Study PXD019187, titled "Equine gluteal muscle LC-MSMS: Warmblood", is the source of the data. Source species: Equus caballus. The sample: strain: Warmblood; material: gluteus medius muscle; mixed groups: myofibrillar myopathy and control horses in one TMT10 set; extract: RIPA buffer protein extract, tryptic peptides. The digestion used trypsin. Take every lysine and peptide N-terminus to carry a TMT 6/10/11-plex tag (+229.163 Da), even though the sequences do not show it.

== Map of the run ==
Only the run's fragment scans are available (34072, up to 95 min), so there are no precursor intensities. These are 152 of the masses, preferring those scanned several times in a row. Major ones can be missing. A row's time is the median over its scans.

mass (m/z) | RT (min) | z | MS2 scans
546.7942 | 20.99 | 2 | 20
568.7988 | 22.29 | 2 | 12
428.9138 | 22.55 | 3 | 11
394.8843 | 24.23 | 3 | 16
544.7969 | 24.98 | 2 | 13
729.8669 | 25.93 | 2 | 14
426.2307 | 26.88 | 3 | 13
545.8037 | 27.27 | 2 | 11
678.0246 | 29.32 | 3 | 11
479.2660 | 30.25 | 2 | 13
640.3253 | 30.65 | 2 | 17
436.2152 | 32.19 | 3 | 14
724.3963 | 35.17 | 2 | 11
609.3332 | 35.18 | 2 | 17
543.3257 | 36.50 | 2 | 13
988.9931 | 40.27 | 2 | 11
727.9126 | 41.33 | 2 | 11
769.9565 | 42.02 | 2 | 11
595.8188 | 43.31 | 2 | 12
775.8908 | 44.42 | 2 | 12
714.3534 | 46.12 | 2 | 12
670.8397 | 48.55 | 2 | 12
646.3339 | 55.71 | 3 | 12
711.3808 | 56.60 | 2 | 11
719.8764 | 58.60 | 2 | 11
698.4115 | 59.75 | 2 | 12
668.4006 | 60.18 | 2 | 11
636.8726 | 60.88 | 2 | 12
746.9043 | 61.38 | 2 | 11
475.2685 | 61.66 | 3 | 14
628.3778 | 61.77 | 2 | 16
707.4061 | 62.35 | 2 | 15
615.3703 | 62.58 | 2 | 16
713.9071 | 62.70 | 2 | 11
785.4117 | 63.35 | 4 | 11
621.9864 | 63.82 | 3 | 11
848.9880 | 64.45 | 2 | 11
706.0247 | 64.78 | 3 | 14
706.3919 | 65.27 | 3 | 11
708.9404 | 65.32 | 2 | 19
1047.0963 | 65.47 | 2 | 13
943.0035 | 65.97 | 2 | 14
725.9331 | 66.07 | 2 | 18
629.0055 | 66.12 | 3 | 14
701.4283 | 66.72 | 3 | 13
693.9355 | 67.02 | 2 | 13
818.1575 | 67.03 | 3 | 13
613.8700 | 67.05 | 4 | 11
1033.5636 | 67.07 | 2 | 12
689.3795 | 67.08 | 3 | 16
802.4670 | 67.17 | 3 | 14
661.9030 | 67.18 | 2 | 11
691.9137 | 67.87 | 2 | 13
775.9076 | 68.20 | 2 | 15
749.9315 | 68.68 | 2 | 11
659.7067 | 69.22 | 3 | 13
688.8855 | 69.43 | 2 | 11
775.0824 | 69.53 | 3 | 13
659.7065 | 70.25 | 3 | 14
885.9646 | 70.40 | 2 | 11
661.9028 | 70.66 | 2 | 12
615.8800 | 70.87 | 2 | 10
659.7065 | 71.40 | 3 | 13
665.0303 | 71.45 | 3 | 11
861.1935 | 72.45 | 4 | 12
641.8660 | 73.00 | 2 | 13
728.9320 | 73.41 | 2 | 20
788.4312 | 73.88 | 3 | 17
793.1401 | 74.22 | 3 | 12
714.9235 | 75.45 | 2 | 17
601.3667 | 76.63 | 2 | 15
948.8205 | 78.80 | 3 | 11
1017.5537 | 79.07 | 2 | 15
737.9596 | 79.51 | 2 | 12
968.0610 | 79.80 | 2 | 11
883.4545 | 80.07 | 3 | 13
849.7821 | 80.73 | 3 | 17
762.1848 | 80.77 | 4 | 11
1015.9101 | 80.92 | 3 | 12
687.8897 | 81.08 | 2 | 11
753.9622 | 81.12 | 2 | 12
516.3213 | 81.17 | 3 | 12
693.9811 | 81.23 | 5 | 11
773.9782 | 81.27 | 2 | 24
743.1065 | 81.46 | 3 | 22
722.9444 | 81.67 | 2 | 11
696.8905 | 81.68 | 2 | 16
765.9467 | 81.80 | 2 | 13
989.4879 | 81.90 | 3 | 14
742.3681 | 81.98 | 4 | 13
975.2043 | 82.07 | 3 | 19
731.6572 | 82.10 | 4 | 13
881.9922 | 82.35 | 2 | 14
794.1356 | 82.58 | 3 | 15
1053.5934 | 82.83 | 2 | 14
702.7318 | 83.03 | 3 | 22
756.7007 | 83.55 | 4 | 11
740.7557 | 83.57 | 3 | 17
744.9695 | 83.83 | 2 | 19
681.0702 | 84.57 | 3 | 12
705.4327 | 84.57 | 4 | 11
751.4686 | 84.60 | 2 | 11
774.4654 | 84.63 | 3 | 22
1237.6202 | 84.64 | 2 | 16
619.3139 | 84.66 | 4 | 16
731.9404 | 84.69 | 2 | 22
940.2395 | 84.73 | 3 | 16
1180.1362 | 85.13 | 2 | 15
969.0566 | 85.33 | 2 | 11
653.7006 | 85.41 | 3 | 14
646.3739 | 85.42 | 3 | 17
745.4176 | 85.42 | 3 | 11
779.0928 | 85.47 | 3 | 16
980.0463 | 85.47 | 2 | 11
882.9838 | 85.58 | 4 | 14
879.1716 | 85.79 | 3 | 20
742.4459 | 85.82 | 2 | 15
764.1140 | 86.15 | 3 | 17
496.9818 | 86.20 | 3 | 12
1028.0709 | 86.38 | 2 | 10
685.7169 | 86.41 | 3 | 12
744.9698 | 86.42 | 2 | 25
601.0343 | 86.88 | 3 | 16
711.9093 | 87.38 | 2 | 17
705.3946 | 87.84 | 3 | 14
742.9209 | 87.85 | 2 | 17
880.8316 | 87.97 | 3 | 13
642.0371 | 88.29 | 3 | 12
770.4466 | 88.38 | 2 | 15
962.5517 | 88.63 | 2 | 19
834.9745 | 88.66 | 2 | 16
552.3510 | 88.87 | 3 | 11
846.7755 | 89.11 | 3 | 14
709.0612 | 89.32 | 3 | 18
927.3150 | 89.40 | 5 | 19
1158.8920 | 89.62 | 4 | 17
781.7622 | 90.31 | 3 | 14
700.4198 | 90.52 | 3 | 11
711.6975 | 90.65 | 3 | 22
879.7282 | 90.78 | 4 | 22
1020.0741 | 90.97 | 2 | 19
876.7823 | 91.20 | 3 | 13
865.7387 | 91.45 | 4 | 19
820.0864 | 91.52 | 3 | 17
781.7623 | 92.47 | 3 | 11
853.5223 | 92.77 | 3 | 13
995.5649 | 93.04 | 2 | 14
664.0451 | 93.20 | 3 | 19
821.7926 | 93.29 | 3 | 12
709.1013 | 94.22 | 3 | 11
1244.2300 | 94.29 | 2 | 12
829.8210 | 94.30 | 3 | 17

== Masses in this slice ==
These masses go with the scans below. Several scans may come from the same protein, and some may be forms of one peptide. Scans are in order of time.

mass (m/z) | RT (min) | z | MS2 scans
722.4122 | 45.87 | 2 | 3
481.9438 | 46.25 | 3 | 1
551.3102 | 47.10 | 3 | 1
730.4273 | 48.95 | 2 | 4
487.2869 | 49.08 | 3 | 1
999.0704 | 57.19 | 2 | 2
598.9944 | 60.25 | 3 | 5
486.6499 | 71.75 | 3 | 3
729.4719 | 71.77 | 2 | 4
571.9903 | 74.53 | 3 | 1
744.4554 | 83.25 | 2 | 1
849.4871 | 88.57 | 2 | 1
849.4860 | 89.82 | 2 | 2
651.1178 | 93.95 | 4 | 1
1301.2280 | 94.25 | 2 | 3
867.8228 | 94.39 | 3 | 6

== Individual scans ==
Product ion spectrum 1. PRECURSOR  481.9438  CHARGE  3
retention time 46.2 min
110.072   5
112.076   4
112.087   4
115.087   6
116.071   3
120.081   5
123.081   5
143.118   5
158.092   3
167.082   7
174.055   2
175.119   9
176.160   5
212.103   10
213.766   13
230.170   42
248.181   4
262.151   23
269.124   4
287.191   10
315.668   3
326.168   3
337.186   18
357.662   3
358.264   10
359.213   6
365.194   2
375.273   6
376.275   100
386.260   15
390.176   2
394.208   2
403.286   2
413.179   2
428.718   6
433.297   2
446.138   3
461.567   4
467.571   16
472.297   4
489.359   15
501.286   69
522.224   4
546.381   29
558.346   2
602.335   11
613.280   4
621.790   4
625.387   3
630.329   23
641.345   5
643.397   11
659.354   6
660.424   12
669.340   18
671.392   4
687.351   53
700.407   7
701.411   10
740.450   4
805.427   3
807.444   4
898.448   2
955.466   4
What each peak is: [(376.275, "y1+"), (501.286, "b3+"), (687.351, "b5+"), (230.170, "whole tag"), (546.381, "y3+"), (630.329, "b4+"), (669.340, "b5-H2O+"), (386.260, "b2+"), (489.359, "y2+"), (660.424, "y4+"), (602.335, "a4+"), (643.397, "y4-NH3+"), (358.264, "a2+"), (212.103, "int(PN)"), (287.191, "b1+"), (659.354, "a5+"), (955.466, "b8+"), (269.124, "int(GPN)"), (740.450, "y5-NH3+"), (898.448, "b7+")]
Possible peptides:
#1 GVDEGPNGLK, very high
Source protein: Glycerol-3-phosphate dehydrogenase [NAD(+)] (GPD1, A0A3Q2HV72)

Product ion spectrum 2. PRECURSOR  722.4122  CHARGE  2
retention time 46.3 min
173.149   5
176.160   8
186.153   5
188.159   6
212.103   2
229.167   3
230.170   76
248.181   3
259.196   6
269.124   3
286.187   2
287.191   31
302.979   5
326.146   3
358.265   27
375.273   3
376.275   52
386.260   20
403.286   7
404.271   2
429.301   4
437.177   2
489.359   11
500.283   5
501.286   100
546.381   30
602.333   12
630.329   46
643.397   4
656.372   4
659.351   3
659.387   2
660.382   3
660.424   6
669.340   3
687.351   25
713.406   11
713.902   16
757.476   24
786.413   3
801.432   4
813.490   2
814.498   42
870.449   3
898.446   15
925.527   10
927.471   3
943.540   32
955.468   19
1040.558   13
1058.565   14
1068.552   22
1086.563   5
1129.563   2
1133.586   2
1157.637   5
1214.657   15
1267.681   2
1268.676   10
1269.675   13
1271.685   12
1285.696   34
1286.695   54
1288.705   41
Same neutral mass as scan 1, in a different charge state and at about the same time. The peaks in common include scan 1's b4+, b5+, b7+, b8+, y1+, y2+, y3+ and y4+.
What each peak is: [(501.286, "b3+"), (230.170, "whole tag"), (376.275, "y1+"), (630.329, "b4+"), (814.498, "y6+"), (943.540, "y7+"), (287.191, "b1+"), (546.381, "y3+"), (358.265, "a2+"), (687.351, "b5+"), (757.476, "y5+"), (1068.552, "b9+"), (386.260, "b2+"), (955.468, "b8+"), (713.902, "precursor-NH3++"), (898.446, "b7+"), (1058.565, "y8+"), (1040.558, "y8-H2O+"), (602.333, "a4+"), (713.406, "precursor-H2O++"), (489.359, "y2+"), (925.527, "y7-H2O+"), (660.424, "y4+"), (259.196, "a1+"), (1157.637, "y9+"), (643.397, "y4-NH3+"), (927.471, "a8+"), (269.124, "int(GPN)"), (659.351, "a5+"), (870.449, "a7+"), (669.340, "b5-H2O+"), (326.146, "int(GPNG)"), (212.103, "int(PN)")]
Possible peptides:
#1 GVDEGPNGLK, very high
Source protein: Glycerol-3-phosphate dehydrogenase [NAD(+)] (GPD1, A0A3Q2HV72)

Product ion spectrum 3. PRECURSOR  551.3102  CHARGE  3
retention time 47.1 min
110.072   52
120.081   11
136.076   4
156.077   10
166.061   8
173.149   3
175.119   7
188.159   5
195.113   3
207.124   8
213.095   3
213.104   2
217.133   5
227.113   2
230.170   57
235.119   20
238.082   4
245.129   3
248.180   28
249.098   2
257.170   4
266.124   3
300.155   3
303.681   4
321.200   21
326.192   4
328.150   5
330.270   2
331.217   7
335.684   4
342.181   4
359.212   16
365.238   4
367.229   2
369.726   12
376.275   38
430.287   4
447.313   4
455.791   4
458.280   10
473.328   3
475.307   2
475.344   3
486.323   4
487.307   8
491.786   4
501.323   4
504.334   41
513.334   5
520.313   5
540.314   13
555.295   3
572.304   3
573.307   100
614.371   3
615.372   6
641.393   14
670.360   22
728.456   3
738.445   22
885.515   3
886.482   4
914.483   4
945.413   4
What each peak is: [(573.307, "b3+"), (230.170, "whole tag"), (110.072, "immonium H"), (504.334, "y2+"), (376.275, "y1+"), (670.360, "b4+"), (738.445, "y4+"), (321.200, "y3++"), (235.119, "int(PH)"), (359.212, "b1+"), (641.393, "y3+"), (540.314, "y7++"), (369.726, "y4++"), (120.081, "immonium F"), (458.280, "b2+"), (487.307, "y2-NH3+"), (207.124, "int(PH-CO)"), (331.217, "a1+"), (217.133, "int(PF-CO)"), (430.287, "a2+"), (342.181, "int(PPF)"), (914.483, "b6+"), (486.323, "y2-H2O+"), (886.482, "a6+"), (491.786, "y6++"), (885.515, "y5+"), (266.124, "int(HQ)"), (195.113, "int(PP)"), (245.129, "int(PF)"), (555.295, "b3-H2O+")]
Possible peptides:
#1 EVDPPFPHQK, very high
Source protein: Extracellular matrix protein 1 (ECM1, F6QYS3)

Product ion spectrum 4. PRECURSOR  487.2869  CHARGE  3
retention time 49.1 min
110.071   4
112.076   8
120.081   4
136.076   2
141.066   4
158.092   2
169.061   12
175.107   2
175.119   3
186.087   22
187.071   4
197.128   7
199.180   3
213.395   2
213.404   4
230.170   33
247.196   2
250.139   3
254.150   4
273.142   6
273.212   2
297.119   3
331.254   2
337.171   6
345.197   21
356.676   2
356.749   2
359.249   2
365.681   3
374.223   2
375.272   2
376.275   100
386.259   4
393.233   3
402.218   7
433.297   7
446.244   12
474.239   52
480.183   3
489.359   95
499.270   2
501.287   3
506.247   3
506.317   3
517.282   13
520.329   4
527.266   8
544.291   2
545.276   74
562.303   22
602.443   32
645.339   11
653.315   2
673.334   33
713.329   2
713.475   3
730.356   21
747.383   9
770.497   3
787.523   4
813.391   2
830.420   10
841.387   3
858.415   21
What each peak is: [(376.275, "y1+"), (489.359, "y2+"), (545.276, "b3+"), (474.239, "b2+"), (673.334, "b4+"), (230.170, "whole tag"), (602.443, "y3+"), (186.087, "int(QG)"), (730.356, "b5+"), (345.197, "b1+"), (858.415, "b6+"), (517.282, "a3+"), (446.244, "a2+"), (645.339, "a4+"), (830.420, "a6+"), (527.266, "b3-H2O+"), (787.523, "y5+"), (713.475, "y4-NH3+"), (841.387, "b6-NH3+"), (770.497, "y5-NH3+"), (713.329, "b5-NH3+"), (158.092, "int(QG-CO)"), (359.249, "y1-NH3+")]
Possible peptides:
#1 DEAQGQLLK, very high
Source protein: Glycerol-3-phosphate dehydrogenase [NAD(+)] (GPD1, A0A3Q2HV72)

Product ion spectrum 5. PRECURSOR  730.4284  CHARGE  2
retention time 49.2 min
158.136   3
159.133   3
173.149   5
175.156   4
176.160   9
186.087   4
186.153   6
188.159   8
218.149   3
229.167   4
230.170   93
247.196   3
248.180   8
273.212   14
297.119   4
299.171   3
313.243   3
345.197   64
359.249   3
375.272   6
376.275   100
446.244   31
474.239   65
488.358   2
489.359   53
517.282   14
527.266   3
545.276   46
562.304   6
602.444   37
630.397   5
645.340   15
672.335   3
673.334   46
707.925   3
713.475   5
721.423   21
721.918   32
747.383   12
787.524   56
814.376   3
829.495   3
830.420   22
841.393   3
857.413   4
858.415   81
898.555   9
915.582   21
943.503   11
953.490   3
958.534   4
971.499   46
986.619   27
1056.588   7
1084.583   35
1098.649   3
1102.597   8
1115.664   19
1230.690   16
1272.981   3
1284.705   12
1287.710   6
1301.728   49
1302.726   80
The same neutral mass as scan 4, at another charge and at about the same time. Recurring here: that scan's b2+, b3+, b4+, b6+, y1+, y2+, y3+ and y5+.
What each peak is: [(376.275, "y1+"), (230.170, "whole tag"), (858.415, "b6+"), (474.239, "b2+"), (345.197, "b1+"), (787.524, "y5+"), (489.359, "y2+"), (971.499, "b7+"), (545.276, "b3+"), (673.334, "b4+"), (602.444, "y3+"), (1084.583, "b8+"), (721.918, "precursor-NH3++"), (446.244, "a2+"), (986.619, "y7+"), (830.420, "a6+"), (721.423, "precursor-H2O++"), (915.582, "y6+"), (1115.664, "y8+"), (645.340, "a4+"), (517.282, "a3+"), (943.503, "a7+"), (898.555, "y6-NH3+"), (1056.588, "a8+"), (713.475, "y4-NH3+"), (186.087, "int(QG)"), (527.266, "b3-H2O+"), (359.249, "y1-NH3+"), (299.171, "int(GQL)"), (953.490, "b7-H2O+"), (841.393, "b6-NH3+")]
Possible peptides:
#1 DEAQGQLLK, very high
Source protein: Glycerol-3-phosphate dehydrogenase [NAD(+)] (GPD1, A0A3Q2HV72)

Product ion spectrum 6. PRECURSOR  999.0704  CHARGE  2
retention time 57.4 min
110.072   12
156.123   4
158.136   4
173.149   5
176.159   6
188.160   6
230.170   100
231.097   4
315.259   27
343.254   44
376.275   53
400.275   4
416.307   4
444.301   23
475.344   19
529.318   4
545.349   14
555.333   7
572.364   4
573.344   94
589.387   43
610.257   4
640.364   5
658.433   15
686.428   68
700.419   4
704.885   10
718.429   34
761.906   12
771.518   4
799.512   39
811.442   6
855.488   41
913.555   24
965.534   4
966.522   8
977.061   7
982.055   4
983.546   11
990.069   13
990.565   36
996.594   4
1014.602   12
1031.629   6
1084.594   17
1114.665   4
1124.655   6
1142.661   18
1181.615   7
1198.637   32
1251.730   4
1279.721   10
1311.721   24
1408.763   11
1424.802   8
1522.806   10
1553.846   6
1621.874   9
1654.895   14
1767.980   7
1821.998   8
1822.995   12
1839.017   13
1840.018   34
What each peak is: [(230.170, "whole tag"), (573.344, "b3+"), (686.428, "b4+"), (376.275, "y1+"), (343.254, "b1+"), (589.387, "y3+"), (855.488, "y5+"), (799.512, "b5+"), (990.565, "precursor-NH3++"), (718.429, "y4+"), (1198.637, "y8+"), (315.259, "a1+"), (913.555, "b6+"), (1311.721, "y9+"), (444.301, "b2+"), (475.344, "y2+"), (1142.661, "b8+"), (1084.594, "y7+"), (658.433, "a4+"), (1654.895, "y12+"), (545.349, "a3+"), (990.069, "precursor-H2O++"), (110.072, "immonium H"), (1014.602, "b7+"), (761.906, "b11++"), (983.546, "y6+"), (1408.763, "b10+"), (1279.721, "b9+"), (1522.806, "b11+"), (704.885, "b10++"), (1621.874, "b12+"), (1424.802, "y10+"), (966.522, "y6-NH3+"), (555.333, "b3-H2O+"), (1181.615, "y8-NH3+"), (1124.655, "b8-H2O+"), (811.442, "b12++"), (1553.846, "y11+"), (640.364, "b9++"), (771.518, "a5+"), (416.307, "a2+"), (1114.665, "a8+"), (996.594, "b7-H2O+"), (700.419, "y4-H2O+"), (231.097, "int(TE)"), (1251.730, "a9+"), (965.534, "y6-H2O+"), (572.364, "y3-NH3+")]
Possible peptides:
#1 LTEIINTQHENVK, very high
Source protein: Glycerol-3-phosphate dehydrogenase [NAD(+)] (GPD1, A0A3Q2HV72)

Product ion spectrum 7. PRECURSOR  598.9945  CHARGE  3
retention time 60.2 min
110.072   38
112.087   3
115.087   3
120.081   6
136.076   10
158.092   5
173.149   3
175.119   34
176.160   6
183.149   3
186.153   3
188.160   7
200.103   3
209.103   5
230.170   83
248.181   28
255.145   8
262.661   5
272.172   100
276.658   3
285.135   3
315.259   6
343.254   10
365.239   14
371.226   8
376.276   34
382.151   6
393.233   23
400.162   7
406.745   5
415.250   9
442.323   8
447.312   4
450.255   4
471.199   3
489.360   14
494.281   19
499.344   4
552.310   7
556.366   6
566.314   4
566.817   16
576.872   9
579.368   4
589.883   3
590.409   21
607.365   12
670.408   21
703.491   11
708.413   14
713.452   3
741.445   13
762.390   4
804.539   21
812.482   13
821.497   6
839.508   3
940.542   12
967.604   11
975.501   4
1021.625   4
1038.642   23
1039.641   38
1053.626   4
What each peak is: [(272.172, "y2+"), (230.170, "whole tag"), (110.072, "immonium H"), (175.119, "y1+"), (670.408, "b5+"), (812.482, "b7+"), (741.445, "b6+"), (940.542, "b8+"), (343.254, "b1+"), (255.145, "y2-NH3+"), (442.323, "b2+"), (400.162, "int(HFD)"), (556.366, "b4+"), (120.081, "immonium F"), (315.259, "a1+"), (158.092, "y1-NH3+"), (1053.626, "b9+"), (499.344, "b3+"), (471.199, "int(AHFD)"), (112.087, "immonium R-NH3"), (713.452, "a6+")]
Possible peptides:
#1 IVGGNAAQLAHFDPR, very high
Source protein: Glycerol-3-phosphate dehydrogenase [NAD(+)] (GPD1, A0A3Q2HV72)

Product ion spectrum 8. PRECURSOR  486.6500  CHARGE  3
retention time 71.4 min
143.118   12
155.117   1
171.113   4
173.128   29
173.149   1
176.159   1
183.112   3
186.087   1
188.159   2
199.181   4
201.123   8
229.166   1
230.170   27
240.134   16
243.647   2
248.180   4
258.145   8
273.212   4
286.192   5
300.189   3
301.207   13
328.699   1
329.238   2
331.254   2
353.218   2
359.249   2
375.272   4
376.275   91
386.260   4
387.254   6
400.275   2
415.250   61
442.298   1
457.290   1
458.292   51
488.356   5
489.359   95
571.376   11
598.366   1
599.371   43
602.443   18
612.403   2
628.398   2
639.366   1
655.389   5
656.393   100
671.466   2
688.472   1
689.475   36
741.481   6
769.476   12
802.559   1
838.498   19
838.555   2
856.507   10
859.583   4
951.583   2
What each peak is: [(656.393, "b5+"), (489.359, "y2+"), (376.275, "y1+"), (415.250, "b2+"), (458.292, "a3+"), (599.371, "b4+"), (689.475, "y4+"), (173.128, "int(IS-CO)"), (230.170, "whole tag"), (838.498, "b7-H2O+"), (602.443, "y3+"), (240.134, "int(GIS-H2O)"), (301.207, "b1+"), (143.118, "int(IG-CO)"), (769.476, "b6+"), (571.376, "a4+"), (856.507, "b7+"), (201.123, "int(IS)"), (258.145, "int(GIS)"), (387.254, "a2+"), (741.481, "a6+"), (859.583, "y6+"), (171.113, "int(IG)"), (273.212, "a1+"), (183.112, "int(IS-H2O)"), (951.583, "b8-H2O+"), (628.398, "a5+"), (359.249, "y1-NH3+"), (671.466, "y4-H2O+"), (802.559, "y5+"), (639.366, "b5-NH3+"), (186.087, "int(NA)")]
Possible peptides:
#1 ANAIGISLIK, very high
Source protein: Glycerol-3-phosphate dehydrogenase [NAD(+)] (GPD1, A0A3Q2HV72)

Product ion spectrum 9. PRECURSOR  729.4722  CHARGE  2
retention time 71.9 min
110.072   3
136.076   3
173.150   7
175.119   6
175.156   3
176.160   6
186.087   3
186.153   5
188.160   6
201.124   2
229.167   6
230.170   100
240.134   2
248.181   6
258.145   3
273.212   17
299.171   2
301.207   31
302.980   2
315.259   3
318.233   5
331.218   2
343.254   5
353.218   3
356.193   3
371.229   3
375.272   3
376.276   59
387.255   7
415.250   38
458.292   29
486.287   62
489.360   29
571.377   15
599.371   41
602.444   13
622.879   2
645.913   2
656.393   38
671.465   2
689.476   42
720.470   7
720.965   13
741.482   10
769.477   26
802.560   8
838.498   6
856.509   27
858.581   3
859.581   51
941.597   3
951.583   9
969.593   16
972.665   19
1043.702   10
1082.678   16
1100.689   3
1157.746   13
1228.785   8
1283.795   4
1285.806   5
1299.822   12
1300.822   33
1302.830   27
The same neutral mass as scan 8, in a different charge state. The peaks in common include scan 8's b6+, b7+, y1+, y2+, y3+, y4+, y5+ and y6+.
What each peak is: [(230.170, "whole tag"), (486.287, "b3+"), (376.276, "y1+"), (859.581, "y6+"), (689.476, "y4+"), (599.371, "b4+"), (656.393, "b5+"), (415.250, "b2+"), (301.207, "b1+"), (458.292, "a3+"), (489.360, "y2+"), (856.509, "b7+"), (769.477, "b6+"), (972.665, "y7+"), (273.212, "a1+"), (969.593, "b8+"), (1082.678, "b9+"), (571.377, "a4+"), (602.444, "y3+"), (720.965, "precursor-NH3++"), (1157.746, "y9+"), (1043.702, "y8+"), (741.482, "a6+"), (951.583, "b8-H2O+"), (802.560, "y5+"), (387.255, "a2+"), (720.470, "precursor-H2O++"), (838.498, "b7-H2O+"), (371.229, "int(IGIS)"), (258.145, "int(GIS)"), (186.087, "int(NA)"), (941.597, "a8+"), (356.193, "int(NAIG)"), (240.134, "int(GIS-H2O)"), (201.124, "int(IS)"), (671.465, "y4-H2O+"), (299.171, "int(NAI)")]
Possible peptides:
#1 ANAIGISLIK, very high
Source protein: Glycerol-3-phosphate dehydrogenase [NAD(+)] (GPD1, A0A3Q2HV72)

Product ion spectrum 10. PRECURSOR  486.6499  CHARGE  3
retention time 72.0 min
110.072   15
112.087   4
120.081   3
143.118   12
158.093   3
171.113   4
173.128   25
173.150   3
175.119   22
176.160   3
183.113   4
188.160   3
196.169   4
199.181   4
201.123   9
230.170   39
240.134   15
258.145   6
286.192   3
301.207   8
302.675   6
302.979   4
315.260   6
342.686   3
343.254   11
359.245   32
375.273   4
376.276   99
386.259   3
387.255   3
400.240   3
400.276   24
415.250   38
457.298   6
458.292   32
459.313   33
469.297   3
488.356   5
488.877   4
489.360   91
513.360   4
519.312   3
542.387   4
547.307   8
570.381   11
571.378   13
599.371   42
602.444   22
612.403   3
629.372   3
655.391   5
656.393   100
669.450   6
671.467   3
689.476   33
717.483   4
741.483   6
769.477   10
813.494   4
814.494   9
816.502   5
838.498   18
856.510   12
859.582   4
The same precursor as scan 8. The peaks in common include that scan's b5+, b6+, b7+, y1+, y2+, y3+, y4+ and y6+.
What each peak is: [(656.393, "b5+"), (376.276, "y1+"), (489.360, "y2+"), (599.371, "b4+"), (230.170, "whole tag"), (415.250, "b2+"), (689.476, "y4+"), (458.292, "a3+"), (173.128, "int(IS-CO)"), (602.444, "y3+"), (838.498, "b7-H2O+"), (240.134, "int(GIS-H2O)"), (571.378, "a4+"), (143.118, "int(IG-CO)"), (856.510, "b7+"), (769.477, "b6+"), (201.123, "int(IS)"), (301.207, "b1+"), (741.483, "a6+"), (258.145, "int(GIS)"), (171.113, "int(IG)"), (183.113, "int(IS-H2O)"), (859.582, "y6+"), (387.255, "a2+"), (671.467, "y4-H2O+")]
Possible peptides:
#1 ANAIGISLIK, very high
Source protein: Glycerol-3-phosphate dehydrogenase [NAD(+)] (GPD1, A0A3Q2HV72)

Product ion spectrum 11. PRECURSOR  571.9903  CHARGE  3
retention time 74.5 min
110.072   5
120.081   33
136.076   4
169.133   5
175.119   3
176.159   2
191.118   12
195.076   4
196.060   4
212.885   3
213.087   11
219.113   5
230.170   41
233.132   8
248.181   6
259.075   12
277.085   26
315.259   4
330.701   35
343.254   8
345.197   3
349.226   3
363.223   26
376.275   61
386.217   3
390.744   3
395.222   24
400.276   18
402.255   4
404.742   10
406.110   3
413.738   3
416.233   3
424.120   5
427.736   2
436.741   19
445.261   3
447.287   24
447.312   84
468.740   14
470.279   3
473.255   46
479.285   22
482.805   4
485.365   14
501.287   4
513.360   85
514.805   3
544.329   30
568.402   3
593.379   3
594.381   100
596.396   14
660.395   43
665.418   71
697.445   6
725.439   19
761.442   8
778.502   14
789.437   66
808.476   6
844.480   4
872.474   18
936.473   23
What each peak is: [(594.381, "y3+"), (513.360, "b3+"), (447.312, "y2+"), (665.418, "y4+"), (789.437, "b5+"), (376.275, "y1+"), (660.395, "b4+"), (230.170, "whole tag"), (120.081, "immonium F"), (277.085, "int(M[+15.9949]E)"), (936.473, "b6+"), (725.439, "b5-CH4SO+"), (872.474, "b6-CH4SO+"), (400.276, "b2+"), (485.365, "a3+"), (596.396, "b4-CH4SO+"), (778.502, "y5+"), (191.118, "int(AF-CO)"), (259.075, "int(M[+15.9949]E-H2O)"), (343.254, "b1+"), (761.442, "a5+"), (424.120, "int(M[+15.9949]EM[+15.9949])"), (219.113, "int(AF)"), (315.259, "a1+"), (406.110, "int(M[+15.9949]EM[+15.9949]-H2O)")]
Possible peptides:
#1 LGLM[+15.9949]EM[+15.9949]IAFAK, very high
Source protein: Glycerol-3-phosphate dehydrogenase [NAD(+)] (GPD1, A0A3Q2HV72)

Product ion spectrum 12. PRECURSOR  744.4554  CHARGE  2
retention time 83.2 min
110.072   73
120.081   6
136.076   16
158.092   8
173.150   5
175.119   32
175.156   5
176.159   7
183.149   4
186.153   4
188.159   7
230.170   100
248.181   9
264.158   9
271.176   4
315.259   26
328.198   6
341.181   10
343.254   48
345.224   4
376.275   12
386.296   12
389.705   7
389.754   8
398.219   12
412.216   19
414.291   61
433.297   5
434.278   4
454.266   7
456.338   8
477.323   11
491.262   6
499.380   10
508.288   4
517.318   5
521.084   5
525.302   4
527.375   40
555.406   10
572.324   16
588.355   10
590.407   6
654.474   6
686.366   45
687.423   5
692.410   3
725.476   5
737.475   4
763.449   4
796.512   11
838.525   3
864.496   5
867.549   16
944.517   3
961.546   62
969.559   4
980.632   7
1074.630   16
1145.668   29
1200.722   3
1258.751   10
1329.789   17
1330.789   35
What each peak is: [(230.170, "whole tag"), (961.546, "y9+"), (414.291, "b2+"), (343.254, "b1+"), (527.375, "b3+"), (175.119, "y1+"), (1145.668, "y11+"), (315.259, "a1+"), (867.549, "b7+"), (1074.630, "y10+"), (136.076, "immonium Y"), (386.296, "a2+"), (796.512, "b6+"), (341.181, "int(PTAA)"), (499.380, "a3+"), (158.092, "y1-NH3+"), (454.266, "int(PTAAL)"), (980.632, "b8+"), (491.262, "y4-NH3+"), (328.198, "y3-NH3+"), (725.476, "b5+"), (864.496, "y8+"), (345.224, "y3+"), (763.449, "y7+"), (271.176, "y2-NH3+"), (508.288, "y4+"), (692.410, "y6+"), (1200.722, "b10+"), (944.517, "y9-NH3+")]
Possible peptides:
#1 LALPTAALYGLR, very high
Source protein: Tensin-2 (TNS2, A0A5F5PN91)

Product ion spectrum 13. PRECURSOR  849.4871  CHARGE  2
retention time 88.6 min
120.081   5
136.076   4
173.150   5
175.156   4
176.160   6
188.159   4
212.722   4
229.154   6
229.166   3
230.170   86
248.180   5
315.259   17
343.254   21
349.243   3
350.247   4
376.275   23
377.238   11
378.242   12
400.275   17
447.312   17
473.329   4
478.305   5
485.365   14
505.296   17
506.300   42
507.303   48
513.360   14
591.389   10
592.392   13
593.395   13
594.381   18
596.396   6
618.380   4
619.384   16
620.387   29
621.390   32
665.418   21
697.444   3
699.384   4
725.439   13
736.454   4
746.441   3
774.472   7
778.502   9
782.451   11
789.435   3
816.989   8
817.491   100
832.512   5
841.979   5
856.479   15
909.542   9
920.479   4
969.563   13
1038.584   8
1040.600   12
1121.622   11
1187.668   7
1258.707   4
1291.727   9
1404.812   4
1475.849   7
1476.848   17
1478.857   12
Relative to scan 11, the neutral mass is about 15.99 Da lighter. The peaks in common include scan 11's b2+, b3+, b5+, y1+, y2+, y3+, y4+ and y5+. Moved by the same mass: that scan's b6+ to 920.479.
What each peak is: [(817.491, "precursor-CH4SO++"), (230.170, "whole tag"), (376.275, "y1+"), (665.418, "y4+"), (343.254, "b1+"), (594.381, "y3+"), (447.312, "y2+"), (400.275, "b2+"), (315.259, "a1+"), (856.479, "b6-CH4SO+"), (485.365, "a3+"), (513.360, "b3+"), (969.563, "b7-CH4SO+"), (725.439, "b5-CH4SO+"), (1040.600, "b8-CH4SO+"), (1121.622, "y8-CH4SO+"), (1291.727, "y10-CH4SO+"), (909.542, "y6+"), (778.502, "y5+"), (1038.584, "y7+"), (1187.668, "b9-CH4SO+"), (596.396, "b4-CH4SO+"), (120.081, "immonium F"), (1258.707, "b10-CH4SO+"), (920.479, "b6+"), (789.435, "b5+")]
Possible peptides:
#1 LGLM[+15.9949]EMIAFAK, very high
Source protein: Glycerol-3-phosphate dehydrogenase [NAD(+)] (GPD1, A0A3Q2HV72)

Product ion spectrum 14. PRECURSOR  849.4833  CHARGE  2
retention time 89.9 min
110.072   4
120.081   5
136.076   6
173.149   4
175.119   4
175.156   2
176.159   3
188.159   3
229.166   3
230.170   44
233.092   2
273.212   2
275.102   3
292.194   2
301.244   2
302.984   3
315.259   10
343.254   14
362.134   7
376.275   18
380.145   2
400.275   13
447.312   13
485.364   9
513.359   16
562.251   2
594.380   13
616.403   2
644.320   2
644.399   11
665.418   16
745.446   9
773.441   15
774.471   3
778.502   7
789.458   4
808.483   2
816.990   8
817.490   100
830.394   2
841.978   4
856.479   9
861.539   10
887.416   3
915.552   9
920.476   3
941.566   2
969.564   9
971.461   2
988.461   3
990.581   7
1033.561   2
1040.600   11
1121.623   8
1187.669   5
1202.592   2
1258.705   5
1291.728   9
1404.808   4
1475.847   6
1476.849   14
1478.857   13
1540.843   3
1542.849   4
The same precursor as scan 13. A modification may sit on another residue here, which would move the fragments between the two sites. Shared peaks include that scan's b2+, b3+, b6+, y1+, y2+, y3+, y4+ and y5+.
What each peak is: [(817.490, "precursor-CH4SO++"), (230.170, "whole tag"), (376.275, "y1+"), (513.359, "b3+"), (665.418, "y4+"), (773.441, "b5+"), (343.254, "b1+"), (400.275, "b2+"), (447.312, "y2+"), (594.380, "y3+"), (644.399, "b4+"), (1040.600, "b8-CH4SO+"), (315.259, "a1+"), (861.539, "y6-CH4SO+"), (485.364, "a3+"), (856.479, "b6-CH4SO+"), (969.564, "b7-CH4SO+"), (745.446, "a5+"), (1291.728, "y10-CH4SO+"), (1121.623, "y8-CH4SO+"), (778.502, "y5+"), (990.581, "y7-CH4SO+"), (1187.669, "b9-CH4SO+"), (1258.705, "b10-CH4SO+"), (120.081, "immonium F"), (920.476, "b6+"), (616.403, "a4+"), (1033.561, "b7+")]
Possible peptides:
#1 LGLMEM[+15.9949]IAFAK, very high
Source protein: Glycerol-3-phosphate dehydrogenase [NAD(+)] (GPD1, A0A3Q2HV72)

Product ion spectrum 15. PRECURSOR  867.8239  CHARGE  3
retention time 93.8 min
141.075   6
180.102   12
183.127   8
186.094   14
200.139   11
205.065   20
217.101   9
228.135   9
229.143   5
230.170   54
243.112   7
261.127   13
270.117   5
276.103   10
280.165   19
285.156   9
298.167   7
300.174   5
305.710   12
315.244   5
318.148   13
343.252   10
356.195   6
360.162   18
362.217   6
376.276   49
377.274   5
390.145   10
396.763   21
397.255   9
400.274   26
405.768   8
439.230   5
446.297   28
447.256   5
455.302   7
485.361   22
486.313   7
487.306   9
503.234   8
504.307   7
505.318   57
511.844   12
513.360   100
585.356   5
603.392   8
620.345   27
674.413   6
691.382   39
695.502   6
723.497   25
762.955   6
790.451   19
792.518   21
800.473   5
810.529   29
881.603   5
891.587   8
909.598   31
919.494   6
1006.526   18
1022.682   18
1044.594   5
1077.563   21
What each peak is: [(513.360, "b3+"), (505.318, "y2+"), (230.170, "whole tag"), (376.276, "y1+"), (691.382, "y4+"), (909.598, "b7+"), (810.529, "b6+"), (620.345, "y3+"), (400.274, "b2+"), (723.497, "b5+"), (485.361, "a3+"), (1077.563, "y8+"), (792.518, "b6-H2O+"), (205.065, "int(M[+15.9949]G)"), (790.451, "y5+"), (1022.682, "b8+"), (1006.526, "y7+"), (318.148, "int(LM[+15.9949]G)"), (261.127, "int(LM[+15.9949])"), (200.139, "int(NI-CO)"), (390.145, "int(M[+15.9949]GAN)"), (343.252, "b1+"), (276.103, "int(M[+15.9949]GA)"), (228.135, "int(NI)"), (487.306, "y2-H2O+"), (891.587, "b7-H2O+"), (919.494, "y6+"), (356.195, "int(GANI)"), (695.502, "a5+"), (881.603, "a7+")]
Possible peptides:
#1 LGIPISVLM[+15.9949]GANIASEVADEK, very high
Source protein: Glycerol-3-phosphate dehydrogenase [NAD(+)] (GPD1, A0A3Q2HV72)

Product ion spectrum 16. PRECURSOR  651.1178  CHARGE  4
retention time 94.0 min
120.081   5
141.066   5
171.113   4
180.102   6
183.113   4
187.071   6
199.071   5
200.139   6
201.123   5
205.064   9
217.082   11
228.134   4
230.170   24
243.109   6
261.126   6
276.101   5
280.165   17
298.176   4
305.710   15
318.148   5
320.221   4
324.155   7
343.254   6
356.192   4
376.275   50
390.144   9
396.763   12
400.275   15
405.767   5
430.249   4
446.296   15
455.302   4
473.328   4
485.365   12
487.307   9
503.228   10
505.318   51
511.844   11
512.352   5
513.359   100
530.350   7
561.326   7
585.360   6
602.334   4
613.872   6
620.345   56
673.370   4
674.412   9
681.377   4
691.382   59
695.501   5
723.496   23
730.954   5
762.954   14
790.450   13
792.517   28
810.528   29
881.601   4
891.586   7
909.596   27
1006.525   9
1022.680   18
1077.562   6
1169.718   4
The same neutral mass as scan 15, at another charge and at about the same time. The peaks in common include that scan's b8+, y1+, y2+, y3+, y4+, y5+, y7+ and y8+.
What each peak is: [(513.359, "b3+"), (691.382, "y4+"), (620.345, "y3+"), (505.318, "y2+"), (376.275, "y1+"), (810.528, "b6+"), (792.517, "b6-H2O+"), (909.596, "b7+"), (230.170, "whole tag"), (723.496, "b5+"), (1022.680, "b8+"), (280.165, "int(PIS-H2O)"), (400.275, "b2+"), (790.450, "y5+"), (485.365, "a3+"), (217.082, "int(SE)"), (205.064, "int(M[+15.9949]G)"), (390.144, "int(M[+15.9949]GAN)"), (1006.525, "y7+"), (487.307, "y2-H2O+"), (891.586, "b7-H2O+"), (1077.562, "y8+"), (261.126, "int(LM[+15.9949])"), (243.109, "int(GAN)"), (343.254, "b1+"), (187.071, "int(AD)"), (200.139, "int(NI-CO)"), (199.071, "int(SE-H2O)"), (276.101, "int(M[+15.9949]GA)"), (695.501, "a5+"), (201.123, "int(IS)"), (318.148, "int(LM[+15.9949]G)"), (171.113, "int(GI)"), (228.134, "int(NI)"), (673.370, "y4-H2O+"), (602.334, "y3-H2O+"), (356.192, "int(GANI)"), (1169.718, "b9+"), (881.601, "a7+"), (183.113, "int(IS-H2O)"), (298.176, "int(PIS)")]
Possible peptides:
#1 LGIPISVLM[+15.9949]GANIASEVADEK, very high
Source protein: Glycerol-3-phosphate dehydrogenase [NAD(+)] (GPD1, A0A3Q2HV72)

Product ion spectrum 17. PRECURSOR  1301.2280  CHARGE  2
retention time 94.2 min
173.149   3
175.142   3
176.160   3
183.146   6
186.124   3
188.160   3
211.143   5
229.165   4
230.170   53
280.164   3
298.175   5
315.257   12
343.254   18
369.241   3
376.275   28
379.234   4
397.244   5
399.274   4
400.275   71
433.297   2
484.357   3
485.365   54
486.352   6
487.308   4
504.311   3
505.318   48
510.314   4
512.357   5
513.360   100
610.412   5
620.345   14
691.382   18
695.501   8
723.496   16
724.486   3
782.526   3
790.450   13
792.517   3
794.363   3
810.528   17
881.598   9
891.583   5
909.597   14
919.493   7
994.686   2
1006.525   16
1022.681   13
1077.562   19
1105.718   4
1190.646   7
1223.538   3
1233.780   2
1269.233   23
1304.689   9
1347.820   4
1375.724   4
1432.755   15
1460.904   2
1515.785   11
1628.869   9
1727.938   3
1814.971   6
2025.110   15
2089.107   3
The same neutral mass as scan 16, at another charge and at about the same time. Recurring here: that scan's b8+, y1+, y2+, y3+, y4+, y5+, y7+ and y8+.
What each peak is: [(513.360, "b3+"), (400.275, "b2+"), (485.365, "a3+"), (230.170, "whole tag"), (505.318, "y2+"), (376.275, "y1+"), (1269.233, "precursor-CH4SO++"), (1077.562, "y8+"), (343.254, "b1+"), (691.382, "y4+"), (810.528, "b6+"), (1006.525, "y7+"), (723.496, "b5+"), (2025.110, "y18-CH4SO+"), (1432.755, "y12+"), (620.345, "y3+"), (909.597, "b7+"), (1022.681, "b8+"), (790.450, "y5+"), (315.257, "a1+"), (1515.785, "y13-CH4SO+"), (1628.869, "y14-CH4SO+"), (1304.689, "y10+"), (881.598, "a7+"), (695.501, "a5+"), (919.493, "y6+"), (1190.646, "y9+"), (1814.971, "y16-CH4SO+"), (298.175, "int(PIS)"), (891.583, "b7-H2O+"), (610.412, "b4+"), (397.244, "int(PISV)"), (211.143, "int(IP)"), (1105.718, "b9-CH4SO+"), (1347.820, "b12-CH4SO+"), (1375.724, "y11+"), (487.308, "y2-H2O+"), (280.164, "int(PIS-H2O)"), (792.517, "b6-H2O+"), (2089.107, "y18+"), (1727.938, "y15-CH4SO+"), (1460.904, "b13-CH4SO+"), (1233.780, "b11-CH4SO+"), (994.686, "a8+")]
Possible peptides:
#1 LGIPISVLM[+15.9949]GANIASEVADEK, very high
Source protein: Glycerol-3-phosphate dehydrogenase [NAD(+)] (GPD1, A0A3Q2HV72)

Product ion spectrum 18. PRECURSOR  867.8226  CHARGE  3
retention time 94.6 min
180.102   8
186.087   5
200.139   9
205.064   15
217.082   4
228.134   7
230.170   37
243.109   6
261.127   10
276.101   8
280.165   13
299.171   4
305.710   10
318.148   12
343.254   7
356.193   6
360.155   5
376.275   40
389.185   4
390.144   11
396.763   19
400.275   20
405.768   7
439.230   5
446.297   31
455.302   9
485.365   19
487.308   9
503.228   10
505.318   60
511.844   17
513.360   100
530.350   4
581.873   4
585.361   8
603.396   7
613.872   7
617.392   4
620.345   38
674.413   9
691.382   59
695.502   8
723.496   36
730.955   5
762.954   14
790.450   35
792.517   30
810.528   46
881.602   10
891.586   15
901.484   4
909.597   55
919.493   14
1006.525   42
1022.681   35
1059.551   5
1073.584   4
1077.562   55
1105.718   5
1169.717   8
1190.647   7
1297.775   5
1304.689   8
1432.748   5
The same neutral mass as scan 16, in a different charge state. Shared peaks include that scan's b9+, y1+, y2+, y3+, y4+, y5+, y7+ and y8+.
What each peak is: [(513.360, "b3+"), (505.318, "y2+"), (691.382, "y4+"), (909.597, "b7+"), (1077.562, "y8+"), (810.528, "b6+"), (1006.525, "y7+"), (376.275, "y1+"), (620.345, "y3+"), (230.170, "whole tag"), (723.496, "b5+"), (1022.681, "b8+"), (790.450, "y5+"), (792.517, "b6-H2O+"), (400.275, "b2+"), (485.365, "a3+"), (205.064, "int(M[+15.9949]G)"), (891.586, "b7-H2O+"), (919.493, "y6+"), (318.148, "int(LM[+15.9949]G)"), (390.144, "int(M[+15.9949]GAN)"), (881.602, "a7+"), (261.127, "int(LM[+15.9949])"), (487.308, "y2-H2O+"), (200.139, "int(NI-CO)"), (1304.689, "y10+"), (276.101, "int(M[+15.9949]GA)"), (1169.717, "b9+"), (695.502, "a5+"), (228.134, "int(NI)"), (1190.647, "y9+"), (343.254, "b1+"), (243.109, "int(GAN)"), (356.193, "int(GANI)"), (1059.551, "y8-H2O+"), (1297.775, "b11+"), (1105.718, "b9-CH4SO+"), (1432.748, "y12+"), (186.087, "int(AN)"), (299.171, "int(ANI)"), (217.082, "int(SE)"), (901.484, "y6-H2O+"), (389.185, "int(LM[+15.9949]GA)")]
Possible peptides:
#1 LGIPISVLM[+15.9949]GANIASEVADEK, very high
Source protein: Glycerol-3-phosphate dehydrogenase [NAD(+)] (GPD1, A0A3Q2HV72)

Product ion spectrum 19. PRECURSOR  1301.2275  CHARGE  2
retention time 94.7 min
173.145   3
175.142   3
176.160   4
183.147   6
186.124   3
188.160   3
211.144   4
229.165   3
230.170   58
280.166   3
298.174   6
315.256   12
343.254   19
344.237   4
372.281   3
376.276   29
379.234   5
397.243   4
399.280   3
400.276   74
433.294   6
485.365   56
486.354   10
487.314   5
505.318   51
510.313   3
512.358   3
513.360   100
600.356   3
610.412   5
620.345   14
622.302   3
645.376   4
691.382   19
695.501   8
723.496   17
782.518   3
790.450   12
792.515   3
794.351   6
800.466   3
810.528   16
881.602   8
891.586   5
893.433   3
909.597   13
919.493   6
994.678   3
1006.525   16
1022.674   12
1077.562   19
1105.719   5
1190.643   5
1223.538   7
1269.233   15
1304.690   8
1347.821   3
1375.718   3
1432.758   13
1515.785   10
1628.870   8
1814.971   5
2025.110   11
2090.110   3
The same precursor as scan 17 and at about the same time. Shared peaks include that scan's y5+, y6+, y7+, y8+, y9+, y10+, y11+ and y12+.
What each peak is: [(513.360, "b3+"), (400.276, "b2+"), (230.170, "whole tag"), (485.365, "a3+"), (505.318, "y2+"), (376.276, "y1+"), (1077.562, "y8+"), (343.254, "b1+"), (691.382, "y4+"), (723.496, "b5+"), (1006.525, "y7+"), (810.528, "b6+"), (1269.233, "precursor-CH4SO++"), (620.345, "y3+"), (909.597, "b7+"), (1432.758, "y12+"), (790.450, "y5+"), (315.256, "a1+"), (1022.674, "b8+"), (2025.110, "y18-CH4SO+"), (1515.785, "y13-CH4SO+"), (881.602, "a7+"), (1304.690, "y10+"), (1628.870, "y14-CH4SO+"), (695.501, "a5+"), (919.493, "y6+"), (298.174, "int(PIS)"), (1814.971, "y16-CH4SO+"), (1190.643, "y9+"), (891.586, "b7-H2O+"), (610.412, "b4+"), (1105.719, "b9-CH4SO+"), (211.144, "int(IP)"), (397.243, "int(PISV)"), (280.166, "int(PIS-H2O)"), (1347.821, "b12-CH4SO+"), (792.515, "b6-H2O+"), (1375.718, "y11+"), (372.281, "a2+")]
Possible peptides:
#1 LGIPISVLM[+15.9949]GANIASEVADEK, very high
Source protein: Glycerol-3-phosphate dehydrogenase [NAD(+)] (GPD1, A0A3Q2HV72)

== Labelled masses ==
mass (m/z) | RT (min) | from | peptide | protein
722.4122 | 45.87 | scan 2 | GVDEGPNGLK | GPD1
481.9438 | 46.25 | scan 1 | GVDEGPNGLK | GPD1
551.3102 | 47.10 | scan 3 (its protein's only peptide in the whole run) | EVDPPFPHQK | ECM1 (rests on one peptide)
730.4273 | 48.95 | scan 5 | DEAQGQLLK | GPD1
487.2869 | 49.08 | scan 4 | DEAQGQLLK | GPD1
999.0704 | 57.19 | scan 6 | LTEIINTQHENVK | GPD1
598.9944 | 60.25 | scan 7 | IVGGNAAQLAHFDPR | GPD1
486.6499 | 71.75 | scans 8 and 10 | ANAIGISLIK | GPD1
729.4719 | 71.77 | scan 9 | ANAIGISLIK | GPD1
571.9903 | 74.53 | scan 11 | LGLM[+15.9949]EM[+15.9949]IAFAK | GPD1
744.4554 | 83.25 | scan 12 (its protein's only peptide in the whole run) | LALPTAALYGLR | TNS2 (rests on one peptide)
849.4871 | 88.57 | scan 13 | LGLM[+15.9949]EMIAFAK | GPD1
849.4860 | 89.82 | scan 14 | LGLMEM[+15.9949]IAFAK | GPD1
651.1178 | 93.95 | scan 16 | LGIPISVLM[+15.9949]GANIASEVADEK | GPD1
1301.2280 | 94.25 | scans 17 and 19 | LGIPISVLM[+15.9949]GANIASEVADEK | GPD1
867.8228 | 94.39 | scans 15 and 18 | LGIPISVLM[+15.9949]GANIASEVADEK | GPD1

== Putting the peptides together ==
- Scans 1, 2, 4, 5, 6, 7, 8, 9, 10, 11, 13, 14, 15, 16, 17, 18 and 19: 7 peptides of Glycerol-3-phosphate dehydrogenase [NAD(+)] (GPD1, A0A3Q2HV72). These scans cover residues 21-35, 50-62, 111-130, 140-160, 170-178 and 230-240 of its 290 residues.